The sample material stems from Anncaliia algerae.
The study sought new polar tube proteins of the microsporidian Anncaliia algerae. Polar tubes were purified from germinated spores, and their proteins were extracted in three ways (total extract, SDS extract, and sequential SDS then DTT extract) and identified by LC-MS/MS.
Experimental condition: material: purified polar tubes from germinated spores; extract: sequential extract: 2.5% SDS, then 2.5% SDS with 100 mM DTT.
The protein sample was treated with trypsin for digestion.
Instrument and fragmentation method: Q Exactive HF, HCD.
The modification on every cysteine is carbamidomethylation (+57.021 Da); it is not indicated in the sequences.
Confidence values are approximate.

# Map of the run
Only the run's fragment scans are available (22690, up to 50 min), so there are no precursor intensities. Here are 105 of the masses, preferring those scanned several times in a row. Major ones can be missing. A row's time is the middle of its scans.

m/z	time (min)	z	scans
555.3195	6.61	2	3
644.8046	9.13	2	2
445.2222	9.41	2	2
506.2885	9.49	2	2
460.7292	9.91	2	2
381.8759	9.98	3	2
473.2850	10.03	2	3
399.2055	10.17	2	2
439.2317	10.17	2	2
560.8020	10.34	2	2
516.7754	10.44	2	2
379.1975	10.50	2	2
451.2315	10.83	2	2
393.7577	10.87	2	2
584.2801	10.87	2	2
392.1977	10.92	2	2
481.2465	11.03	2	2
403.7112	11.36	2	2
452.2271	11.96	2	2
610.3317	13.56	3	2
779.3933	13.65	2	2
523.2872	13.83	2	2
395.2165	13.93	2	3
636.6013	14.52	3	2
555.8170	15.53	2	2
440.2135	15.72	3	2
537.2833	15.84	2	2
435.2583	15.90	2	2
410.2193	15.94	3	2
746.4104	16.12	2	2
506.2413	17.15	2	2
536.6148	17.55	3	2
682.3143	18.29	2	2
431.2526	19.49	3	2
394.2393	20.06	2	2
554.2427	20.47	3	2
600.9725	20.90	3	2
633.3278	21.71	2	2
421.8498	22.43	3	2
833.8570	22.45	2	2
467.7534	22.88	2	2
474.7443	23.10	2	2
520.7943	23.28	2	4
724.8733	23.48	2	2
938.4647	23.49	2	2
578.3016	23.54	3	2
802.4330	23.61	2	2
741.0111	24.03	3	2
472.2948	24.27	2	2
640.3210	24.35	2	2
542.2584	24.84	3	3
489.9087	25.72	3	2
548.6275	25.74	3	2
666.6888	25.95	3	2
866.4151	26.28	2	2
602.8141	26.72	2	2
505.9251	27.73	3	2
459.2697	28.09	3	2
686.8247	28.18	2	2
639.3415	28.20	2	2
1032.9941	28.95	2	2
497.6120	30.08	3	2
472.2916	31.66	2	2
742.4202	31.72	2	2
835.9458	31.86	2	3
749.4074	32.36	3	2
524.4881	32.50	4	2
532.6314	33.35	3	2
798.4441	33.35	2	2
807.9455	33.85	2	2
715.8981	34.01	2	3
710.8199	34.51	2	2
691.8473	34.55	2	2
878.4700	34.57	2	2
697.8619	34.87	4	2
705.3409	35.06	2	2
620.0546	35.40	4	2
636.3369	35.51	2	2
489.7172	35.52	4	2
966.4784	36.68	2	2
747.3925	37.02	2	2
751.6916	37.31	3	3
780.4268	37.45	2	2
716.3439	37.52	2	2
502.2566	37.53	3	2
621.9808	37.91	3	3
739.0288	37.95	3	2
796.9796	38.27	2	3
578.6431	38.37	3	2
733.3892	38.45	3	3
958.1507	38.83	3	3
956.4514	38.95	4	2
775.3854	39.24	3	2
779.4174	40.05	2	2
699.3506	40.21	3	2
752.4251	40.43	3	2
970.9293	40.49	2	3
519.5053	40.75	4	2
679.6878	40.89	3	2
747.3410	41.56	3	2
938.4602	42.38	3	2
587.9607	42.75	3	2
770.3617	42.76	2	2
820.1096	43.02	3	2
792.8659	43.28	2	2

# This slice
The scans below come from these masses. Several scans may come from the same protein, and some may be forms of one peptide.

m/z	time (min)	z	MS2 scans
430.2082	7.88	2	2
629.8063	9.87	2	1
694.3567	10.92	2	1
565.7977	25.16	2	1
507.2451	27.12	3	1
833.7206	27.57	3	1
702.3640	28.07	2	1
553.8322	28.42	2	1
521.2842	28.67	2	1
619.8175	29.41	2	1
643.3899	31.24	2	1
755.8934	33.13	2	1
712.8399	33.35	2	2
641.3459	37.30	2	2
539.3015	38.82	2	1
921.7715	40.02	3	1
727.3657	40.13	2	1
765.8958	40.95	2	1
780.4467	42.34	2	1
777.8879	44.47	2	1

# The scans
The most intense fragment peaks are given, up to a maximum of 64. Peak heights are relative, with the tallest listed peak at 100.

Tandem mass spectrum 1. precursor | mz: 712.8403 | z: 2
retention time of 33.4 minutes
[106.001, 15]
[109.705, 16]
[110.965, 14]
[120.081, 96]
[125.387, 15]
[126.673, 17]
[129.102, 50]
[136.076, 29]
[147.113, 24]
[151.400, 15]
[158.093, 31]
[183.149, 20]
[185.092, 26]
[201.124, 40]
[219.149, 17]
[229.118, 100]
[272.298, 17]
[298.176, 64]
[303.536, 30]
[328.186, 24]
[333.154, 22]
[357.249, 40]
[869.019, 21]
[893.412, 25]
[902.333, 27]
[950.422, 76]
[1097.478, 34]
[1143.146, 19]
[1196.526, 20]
Possible identities:
  IDVFGGDESGLMGK (confidence 0.90)
Marked peaks: 120.081 -> F immonium; 129.102 -> y1-H2O; 147.113 -> y1; 201.124 -> a2; 229.118 -> b2; 328.186 -> b3; 893.412 -> y9; 950.422 -> y10; 1097.478 -> y11

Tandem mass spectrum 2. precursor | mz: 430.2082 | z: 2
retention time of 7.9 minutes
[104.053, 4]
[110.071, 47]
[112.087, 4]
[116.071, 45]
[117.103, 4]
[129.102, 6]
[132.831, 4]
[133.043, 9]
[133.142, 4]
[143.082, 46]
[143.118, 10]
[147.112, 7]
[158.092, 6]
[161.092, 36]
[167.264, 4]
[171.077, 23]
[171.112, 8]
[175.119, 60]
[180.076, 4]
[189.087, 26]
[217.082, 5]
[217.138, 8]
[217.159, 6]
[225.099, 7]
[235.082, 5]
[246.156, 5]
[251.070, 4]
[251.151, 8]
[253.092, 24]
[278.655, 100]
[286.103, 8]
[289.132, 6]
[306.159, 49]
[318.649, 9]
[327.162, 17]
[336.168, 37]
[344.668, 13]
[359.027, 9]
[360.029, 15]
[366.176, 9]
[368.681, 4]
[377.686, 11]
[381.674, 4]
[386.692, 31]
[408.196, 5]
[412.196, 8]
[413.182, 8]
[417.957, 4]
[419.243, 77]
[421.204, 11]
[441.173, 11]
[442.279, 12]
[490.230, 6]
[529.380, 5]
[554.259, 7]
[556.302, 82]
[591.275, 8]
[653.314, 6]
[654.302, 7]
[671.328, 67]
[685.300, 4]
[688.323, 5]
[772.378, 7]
Possible identities:
  STDHLMR (confidence 0.99)
Marked peaks: 104.053 -> M immonium; 110.071 -> H immonium; 112.087 -> R-NH3 immonium; 158.092 -> y1-NH3; 161.092 -> a2; 171.077 -> b2-H2O; 175.119 -> y1; 189.087 -> b2; 217.082 -> int. TD; 225.099 -> int. DH-CO; 251.151 -> int. HL; 253.092 -> int. DH; 278.655 -> y4^2; 286.103 -> b3-H2O; 289.132 -> y2-NH3; 306.159 -> y2; 327.162 -> y5-H2O^2; 336.168 -> y5^2; 366.176 -> int. DHL; 377.686 -> y6-H2O^2; 386.692 -> y6^2; 419.243 -> y3; 421.204 -> p-H2O^2; 441.173 -> b4; 554.259 -> b5; 556.302 -> y4; 653.314 -> y5-H2O; 654.302 -> y5-NH3; 671.328 -> y5; 685.300 -> b6; 772.378 -> y6

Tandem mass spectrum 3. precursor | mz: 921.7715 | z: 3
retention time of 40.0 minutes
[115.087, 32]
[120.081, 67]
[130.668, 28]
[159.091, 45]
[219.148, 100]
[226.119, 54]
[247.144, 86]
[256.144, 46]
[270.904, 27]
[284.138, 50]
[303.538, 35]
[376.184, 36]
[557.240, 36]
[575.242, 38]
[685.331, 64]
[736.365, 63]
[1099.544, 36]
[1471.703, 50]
Possible identities:
  VFEYNGIADPWPQFSDIVSADQHK (confidence 0.60)
Marked peaks: 120.081 -> F immonium; 159.091 -> W immonium; 219.148 -> a2; 226.119 -> int. PQ; 247.144 -> b2; 256.144 -> int. PW-CO; 284.138 -> int. PW; 376.184 -> b3; 685.331 -> y6; 736.365 -> y13^2; 1099.544 -> y10; 1471.703 -> y13

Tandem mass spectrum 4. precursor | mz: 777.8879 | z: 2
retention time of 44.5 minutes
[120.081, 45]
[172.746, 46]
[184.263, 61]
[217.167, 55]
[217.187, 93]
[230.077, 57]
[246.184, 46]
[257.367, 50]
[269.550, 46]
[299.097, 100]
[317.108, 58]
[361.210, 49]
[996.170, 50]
Possible identities:
  DNSLFLDEFIDVK (confidence 0.90)
Marked peaks: 120.081 -> F immonium; 230.077 -> b2; 246.184 -> y2; 299.097 -> b3-H2O; 317.108 -> b3; 361.210 -> y3

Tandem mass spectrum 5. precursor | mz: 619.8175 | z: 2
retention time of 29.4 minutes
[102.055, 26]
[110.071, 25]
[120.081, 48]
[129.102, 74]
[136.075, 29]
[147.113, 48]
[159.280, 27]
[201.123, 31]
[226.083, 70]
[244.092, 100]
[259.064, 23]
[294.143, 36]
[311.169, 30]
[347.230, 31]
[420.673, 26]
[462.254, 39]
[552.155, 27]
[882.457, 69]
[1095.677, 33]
Possible identities:
  ENISSFVDLSK (confidence 0.99)
Marked peaks: 102.055 -> a1; 120.081 -> F immonium; 129.102 -> y1-H2O; 147.113 -> y1; 201.123 -> int. IS; 226.083 -> b2-H2O; 244.092 -> b2; 347.230 -> y3; 462.254 -> y4; 882.457 -> y8

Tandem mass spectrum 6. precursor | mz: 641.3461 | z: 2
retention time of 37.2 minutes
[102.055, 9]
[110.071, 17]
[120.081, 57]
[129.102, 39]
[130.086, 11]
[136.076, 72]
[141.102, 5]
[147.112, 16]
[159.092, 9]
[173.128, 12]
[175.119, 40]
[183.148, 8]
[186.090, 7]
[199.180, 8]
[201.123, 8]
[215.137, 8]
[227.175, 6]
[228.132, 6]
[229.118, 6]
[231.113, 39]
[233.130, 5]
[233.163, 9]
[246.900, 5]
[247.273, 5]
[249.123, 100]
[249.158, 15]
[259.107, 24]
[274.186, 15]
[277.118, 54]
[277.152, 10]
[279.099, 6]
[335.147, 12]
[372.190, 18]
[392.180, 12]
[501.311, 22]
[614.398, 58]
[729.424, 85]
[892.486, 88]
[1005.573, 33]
Possible identities:
  EFLYDLNLVR (confidence 0.99)
Marked peaks: 102.055 -> a1; 120.081 -> F immonium; 136.076 -> Y immonium; 175.119 -> y1; 201.123 -> int. DL-CO; 228.132 -> int. LN; 229.118 -> int. DL; 249.123 -> a2; 249.158 -> int. LY-CO; 259.107 -> b2-H2O; 274.186 -> y2; 277.118 -> b2; 277.152 -> int. LY; 279.099 -> int. YD; 372.190 -> b3-H2O; 392.180 -> int. LYD; 501.311 -> y4; 614.398 -> y5; 729.424 -> y6; 892.486 -> y7; 1005.573 -> y8

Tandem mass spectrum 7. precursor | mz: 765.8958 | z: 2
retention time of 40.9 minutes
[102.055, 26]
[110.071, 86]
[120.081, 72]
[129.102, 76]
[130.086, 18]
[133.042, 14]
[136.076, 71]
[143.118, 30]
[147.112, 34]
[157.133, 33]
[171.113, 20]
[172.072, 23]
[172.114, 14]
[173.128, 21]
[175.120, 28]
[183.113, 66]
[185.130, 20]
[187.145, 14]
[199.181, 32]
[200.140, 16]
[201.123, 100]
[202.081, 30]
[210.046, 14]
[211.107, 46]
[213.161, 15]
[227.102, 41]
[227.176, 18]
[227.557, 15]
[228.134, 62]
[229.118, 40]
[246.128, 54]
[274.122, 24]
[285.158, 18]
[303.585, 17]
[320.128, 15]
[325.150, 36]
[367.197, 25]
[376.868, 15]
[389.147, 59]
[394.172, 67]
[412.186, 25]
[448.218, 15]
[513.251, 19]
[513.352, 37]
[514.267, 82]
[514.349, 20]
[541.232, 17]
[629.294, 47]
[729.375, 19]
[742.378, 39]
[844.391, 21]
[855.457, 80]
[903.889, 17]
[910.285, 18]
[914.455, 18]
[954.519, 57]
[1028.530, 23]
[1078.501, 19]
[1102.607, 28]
Possible identities:
  EVNSFVLLDFGYK (confidence 0.99)
Marked peaks: 102.055 -> a1; 120.081 -> F immonium; 129.102 -> y1-H2O; 130.086 -> y1-NH3; 136.076 -> Y immonium; 147.112 -> y1; 201.123 -> a2; 211.107 -> b2-H2O; 229.118 -> b2; 325.150 -> b3-H2O; 367.197 -> y3; 412.186 -> b4-H2O; 448.218 -> int. VNSF; 514.267 -> y4; 629.294 -> y5; 742.378 -> y6; 855.457 -> y7; 954.519 -> y8

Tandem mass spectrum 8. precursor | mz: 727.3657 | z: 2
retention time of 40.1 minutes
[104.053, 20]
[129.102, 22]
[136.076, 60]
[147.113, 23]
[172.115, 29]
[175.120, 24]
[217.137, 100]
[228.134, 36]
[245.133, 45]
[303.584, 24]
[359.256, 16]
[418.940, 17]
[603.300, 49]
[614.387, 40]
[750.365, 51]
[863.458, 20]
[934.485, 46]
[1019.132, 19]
Possible identities:
  GGLYEALFGGGAWR (confidence 0.90)
Marked peaks: 136.076 -> Y immonium; 175.120 -> y1; 228.134 -> b3; 603.300 -> y6; 750.365 -> y7; 863.458 -> y8; 934.485 -> y9

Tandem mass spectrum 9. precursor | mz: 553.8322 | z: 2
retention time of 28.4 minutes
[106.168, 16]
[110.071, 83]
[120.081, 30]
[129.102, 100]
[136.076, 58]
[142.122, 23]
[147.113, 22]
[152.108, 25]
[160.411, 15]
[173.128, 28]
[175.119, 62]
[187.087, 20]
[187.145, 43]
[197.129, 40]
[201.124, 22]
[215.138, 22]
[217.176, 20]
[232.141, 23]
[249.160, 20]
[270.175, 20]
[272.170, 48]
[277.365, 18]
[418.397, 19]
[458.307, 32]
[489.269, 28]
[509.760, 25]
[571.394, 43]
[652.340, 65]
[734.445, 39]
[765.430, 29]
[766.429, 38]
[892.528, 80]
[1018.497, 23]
Possible identities:
  LTSAYLLIGR (confidence 0.99)
Marked peaks: 136.076 -> Y immonium; 175.119 -> y1; 187.145 -> a2; 197.129 -> b2-H2O; 215.138 -> b2; 232.141 -> y2; 458.307 -> y4; 571.394 -> y5; 734.445 -> y6; 892.528 -> y8

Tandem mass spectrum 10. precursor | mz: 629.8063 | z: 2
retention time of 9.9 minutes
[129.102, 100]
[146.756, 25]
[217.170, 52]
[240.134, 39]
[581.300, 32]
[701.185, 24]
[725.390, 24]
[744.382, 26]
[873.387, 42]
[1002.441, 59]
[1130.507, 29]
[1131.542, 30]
Possible identities:
  KQEEYGSYVR (confidence 0.90)
Marked peaks: 240.134 -> b2-NH3; 581.300 -> y5; 744.382 -> y6; 1002.441 -> y8; 1130.507 -> y9

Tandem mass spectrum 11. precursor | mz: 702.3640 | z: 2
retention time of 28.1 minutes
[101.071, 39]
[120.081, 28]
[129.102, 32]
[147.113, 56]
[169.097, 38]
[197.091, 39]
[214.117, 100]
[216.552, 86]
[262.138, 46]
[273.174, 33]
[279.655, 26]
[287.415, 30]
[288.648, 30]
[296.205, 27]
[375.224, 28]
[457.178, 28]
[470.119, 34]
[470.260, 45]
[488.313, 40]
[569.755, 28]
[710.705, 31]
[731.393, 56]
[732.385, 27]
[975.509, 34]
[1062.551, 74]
Possible identities:
  VNQSMINELIDK (confidence 0.99)
Marked peaks: 101.071 -> Q immonium; 129.102 -> y1-H2O; 147.113 -> y1; 197.091 -> b2-NH3; 214.117 -> b2; 262.138 -> y2; 375.224 -> y3; 470.260 -> int. INEL; 488.313 -> y4; 731.393 -> y6; 975.509 -> y8; 1062.551 -> y9

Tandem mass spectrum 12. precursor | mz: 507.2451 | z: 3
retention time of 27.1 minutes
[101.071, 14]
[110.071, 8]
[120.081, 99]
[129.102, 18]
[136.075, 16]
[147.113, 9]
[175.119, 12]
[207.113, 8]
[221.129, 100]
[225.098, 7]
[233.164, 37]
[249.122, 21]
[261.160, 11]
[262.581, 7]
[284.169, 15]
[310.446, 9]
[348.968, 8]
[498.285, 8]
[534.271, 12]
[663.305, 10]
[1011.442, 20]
Possible identities:
  TFIFSNFEYSHK (confidence 0.99)
Marked peaks: 110.071 -> H immonium; 120.081 -> F immonium; 129.102 -> y1-H2O; 136.075 -> Y immonium; 147.113 -> y1; 221.129 -> a2; 225.098 -> int. SH; 233.164 -> int. FI-CO; 249.122 -> b2; 261.160 -> int. FI; 284.169 -> y2; 534.271 -> y4; 663.305 -> y5; 1011.442 -> y8

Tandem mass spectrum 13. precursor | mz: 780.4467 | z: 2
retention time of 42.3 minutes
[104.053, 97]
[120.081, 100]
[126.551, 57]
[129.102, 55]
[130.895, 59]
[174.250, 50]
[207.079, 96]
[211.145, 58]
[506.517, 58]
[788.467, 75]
Possible identities:
  IKYGNLVPLLEIMG (confidence 0.60)
Marked peaks: 104.053 -> M immonium; 207.079 -> y2; 788.467 -> b7

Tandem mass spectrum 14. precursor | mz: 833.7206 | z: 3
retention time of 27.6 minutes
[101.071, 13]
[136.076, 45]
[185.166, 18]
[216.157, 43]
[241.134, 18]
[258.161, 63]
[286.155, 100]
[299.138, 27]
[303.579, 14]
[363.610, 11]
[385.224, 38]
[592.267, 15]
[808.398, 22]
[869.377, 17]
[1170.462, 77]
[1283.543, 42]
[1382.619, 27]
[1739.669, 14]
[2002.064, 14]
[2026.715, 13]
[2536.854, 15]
Possible identities: no peptide assigned

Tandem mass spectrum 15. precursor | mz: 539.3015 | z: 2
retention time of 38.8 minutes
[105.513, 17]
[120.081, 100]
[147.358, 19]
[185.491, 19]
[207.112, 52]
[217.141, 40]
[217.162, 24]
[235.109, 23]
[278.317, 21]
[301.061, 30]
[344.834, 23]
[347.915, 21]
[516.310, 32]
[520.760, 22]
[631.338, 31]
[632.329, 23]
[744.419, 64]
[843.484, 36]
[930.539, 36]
Possible identities:
  FSVIDDLLR (confidence 0.99)
Marked peaks: 120.081 -> F immonium; 207.112 -> a2; 235.109 -> b2; 516.310 -> y4; 631.338 -> y5; 744.419 -> y6; 843.484 -> y7; 930.539 -> y8

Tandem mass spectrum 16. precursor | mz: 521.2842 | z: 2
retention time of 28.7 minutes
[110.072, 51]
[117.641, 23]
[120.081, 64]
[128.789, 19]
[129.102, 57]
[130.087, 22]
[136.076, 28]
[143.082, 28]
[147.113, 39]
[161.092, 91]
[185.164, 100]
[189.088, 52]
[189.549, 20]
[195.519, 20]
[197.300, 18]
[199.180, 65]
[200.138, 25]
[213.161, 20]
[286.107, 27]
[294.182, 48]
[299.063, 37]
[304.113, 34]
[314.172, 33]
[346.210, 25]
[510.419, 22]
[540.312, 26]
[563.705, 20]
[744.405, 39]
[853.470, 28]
Possible identities:
  TSDVVFVFK (confidence 0.99)
Marked peaks: 120.081 -> F immonium; 129.102 -> y1-H2O; 130.087 -> y1-NH3; 147.113 -> y1; 161.092 -> a2; 189.088 -> b2; 286.107 -> b3-H2O; 294.182 -> y2; 304.113 -> b3; 314.172 -> int. DVV; 346.210 -> int. VVF; 540.312 -> y4; 853.470 -> y7

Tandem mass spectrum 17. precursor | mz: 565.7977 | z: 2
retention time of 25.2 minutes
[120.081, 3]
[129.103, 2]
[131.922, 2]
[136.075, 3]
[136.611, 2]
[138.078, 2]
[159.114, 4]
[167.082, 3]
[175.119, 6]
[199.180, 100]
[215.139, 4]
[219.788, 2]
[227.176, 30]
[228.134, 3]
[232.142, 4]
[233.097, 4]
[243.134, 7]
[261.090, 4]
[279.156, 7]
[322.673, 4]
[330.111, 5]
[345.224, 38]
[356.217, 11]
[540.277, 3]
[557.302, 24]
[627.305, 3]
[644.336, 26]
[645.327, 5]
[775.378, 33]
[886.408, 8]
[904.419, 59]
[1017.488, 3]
Possible identities:
  LIEMSPDLGR (confidence 0.99)
Marked peaks: 175.119 -> y1; 199.180 -> a2; 215.139 -> int. IE-CO; 227.176 -> b2; 232.142 -> y2; 233.097 -> int. EM-CO; 243.134 -> int. IE; 261.090 -> int. EM; 279.156 -> y5^2; 322.673 -> y6^2; 345.224 -> y3; 356.217 -> b3; 540.277 -> y5-NH3; 557.302 -> y5; 627.305 -> y6-NH3; 644.336 -> y6; 775.378 -> y7; 886.408 -> y8-H2O; 904.419 -> y8

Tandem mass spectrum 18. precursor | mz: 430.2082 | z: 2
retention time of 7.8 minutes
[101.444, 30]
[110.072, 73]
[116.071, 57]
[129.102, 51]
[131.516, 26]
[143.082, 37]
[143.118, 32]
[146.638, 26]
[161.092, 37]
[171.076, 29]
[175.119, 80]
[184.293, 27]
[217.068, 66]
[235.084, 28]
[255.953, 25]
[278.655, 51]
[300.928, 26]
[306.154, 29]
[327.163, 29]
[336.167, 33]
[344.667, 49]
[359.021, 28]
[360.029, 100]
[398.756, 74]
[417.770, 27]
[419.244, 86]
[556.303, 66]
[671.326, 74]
The same precursor as scan 2 and at about the same time. The peaks in common include scan 2's y1, y2, y3, y4, y4^2, y5 and y5^2.
Possible identities:
  STDHLMR (confidence 0.98)
Marked peaks: 110.072 -> H immonium; 161.092 -> a2; 171.076 -> b2-H2O; 175.119 -> y1; 278.655 -> y4^2; 306.154 -> y2; 327.163 -> y5-H2O^2; 336.167 -> y5^2; 419.244 -> y3; 556.303 -> y4; 671.326 -> y5

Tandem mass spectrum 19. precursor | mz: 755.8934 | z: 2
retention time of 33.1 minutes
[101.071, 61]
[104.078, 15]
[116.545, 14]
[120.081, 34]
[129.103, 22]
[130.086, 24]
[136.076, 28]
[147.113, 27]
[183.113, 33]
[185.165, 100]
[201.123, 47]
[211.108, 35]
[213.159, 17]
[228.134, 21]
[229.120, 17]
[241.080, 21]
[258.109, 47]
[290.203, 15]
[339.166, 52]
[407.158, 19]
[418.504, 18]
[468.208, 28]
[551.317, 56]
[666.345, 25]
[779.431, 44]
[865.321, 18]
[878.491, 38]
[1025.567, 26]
Possible identities:
  EVQEFVLDYQIK (confidence 0.99)
Marked peaks: 101.071 -> Q immonium; 120.081 -> F immonium; 129.103 -> y1-H2O; 130.086 -> y1-NH3; 136.076 -> Y immonium; 147.113 -> y1; 185.165 -> int. VL-CO; 201.123 -> a2; 211.108 -> b2-H2O; 213.159 -> int. VL; 228.134 -> int. VQ; 229.120 -> b2; 258.109 -> int. QE; 339.166 -> b3-H2O; 407.158 -> int. DYQ; 468.208 -> b4-H2O; 551.317 -> y4; 666.345 -> y5; 779.431 -> y6; 878.491 -> y7; 1025.567 -> y8

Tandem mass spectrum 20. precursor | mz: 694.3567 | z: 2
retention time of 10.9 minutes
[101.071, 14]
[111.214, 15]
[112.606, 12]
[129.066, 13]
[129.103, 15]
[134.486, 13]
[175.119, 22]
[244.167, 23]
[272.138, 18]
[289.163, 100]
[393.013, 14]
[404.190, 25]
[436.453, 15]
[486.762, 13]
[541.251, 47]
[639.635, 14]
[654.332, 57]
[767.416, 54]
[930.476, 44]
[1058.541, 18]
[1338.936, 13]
Possible identities: not identified

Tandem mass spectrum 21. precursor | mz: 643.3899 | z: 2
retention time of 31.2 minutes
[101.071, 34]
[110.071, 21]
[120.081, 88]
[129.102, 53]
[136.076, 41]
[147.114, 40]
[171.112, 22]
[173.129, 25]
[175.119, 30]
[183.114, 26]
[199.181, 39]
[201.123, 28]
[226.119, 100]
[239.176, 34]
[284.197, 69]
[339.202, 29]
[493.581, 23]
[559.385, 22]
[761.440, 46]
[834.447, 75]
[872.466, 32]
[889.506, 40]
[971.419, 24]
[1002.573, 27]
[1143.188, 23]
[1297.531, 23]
Possible identities:
  LGLIQSDSLVIK (confidence 0.99)
Marked peaks: 101.071 -> Q immonium; 129.102 -> y1-H2O; 147.114 -> y1; 171.112 -> b2; 284.197 -> b3; 559.385 -> y5; 761.440 -> y7; 872.466 -> y8-NH3; 889.506 -> y8; 1002.573 -> y9

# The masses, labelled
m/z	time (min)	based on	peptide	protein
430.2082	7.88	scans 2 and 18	STDHLMR	Histone H3 (A0A059F519)
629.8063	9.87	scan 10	KQEEYGSYVR	Uncharacterized protein (A0A059EYU3)
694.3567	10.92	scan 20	no label	-
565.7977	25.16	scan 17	LIEMSPDLGR	Uncharacterized protein (A0A059EZ75)
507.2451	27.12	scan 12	TFIFSNFEYSHK	tryptophan--tRNA ligase (A0A059F3F9)
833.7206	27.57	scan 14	no label	-
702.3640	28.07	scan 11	VNQSMINELIDK	Uncharacterized protein (A0A059F4F6)
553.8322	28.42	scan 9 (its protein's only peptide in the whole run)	LTSAYLLIGR	TIF6 (rests on one peptide)
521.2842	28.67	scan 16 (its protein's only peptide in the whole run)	TSDVVFVFK	FACT complex subunit (A0A059F4I1) (rests on one peptide)
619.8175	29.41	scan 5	ENISSFVDLSK	Nop domain-containing protein (A0A059EY27)
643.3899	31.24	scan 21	LGLIQSDSLVIK	Uncharacterized protein (A0A059F4F6)
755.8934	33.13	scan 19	EVQEFVLDYQIK	tryptophan--tRNA ligase (A0A059F3F9)
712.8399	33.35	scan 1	IDVFGGDESGLMGK	Nop domain-containing protein (A0A059EY27)
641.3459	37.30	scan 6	EFLYDLNLVR	Nop domain-containing protein (A0A059EY27)
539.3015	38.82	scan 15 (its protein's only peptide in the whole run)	FSVIDDLLR	Kinetochore protein NDC80 (A0A059F602) (rests on one peptide)
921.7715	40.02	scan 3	VFEYNGIADPWPQFSDIVSADQHK (uncertain)	Uncharacterized protein (A0A059EZ75), if the peptide is right
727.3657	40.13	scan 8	GGLYEALFGGGAWR	Uncharacterized protein (A0A059EYU3)
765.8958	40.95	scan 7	EVNSFVLLDFGYK	Uncharacterized protein (A0A059F4F6)
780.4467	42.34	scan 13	IKYGNLVPLLEIMG (uncertain)	Histone H3 (A0A059F519), if the peptide is right
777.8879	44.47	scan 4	DNSLFLDEFIDVK	Uncharacterized protein (A0A059F4F6)

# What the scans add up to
- Scans 1, 5 and 6: 3 peptides of Nop domain-containing protein (H312_02772, A0A059EY27). These scans cover residues 82-91, 95-105 and 363-376 of its 401 residues.
- Scans 4, 7, 11 and 21: 4 peptides of Uncharacterized protein (H312_00648, A0A059F4F6). These scans cover residues 132-144, 155-167, 373-384 and 434-445 of its 606 residues.
- Scans 8 and 10: 2 peptides of Uncharacterized protein (H312_02579, A0A059EYU3). These scans cover residues 83-96 and 116-125 of its 131 residues.
- Scans 12 and 19: 2 peptides of tryptophan--tRNA ligase (H312_00780, A0A059F3F9). These scans cover residues 148-159 and 347-358 of its 376 residues.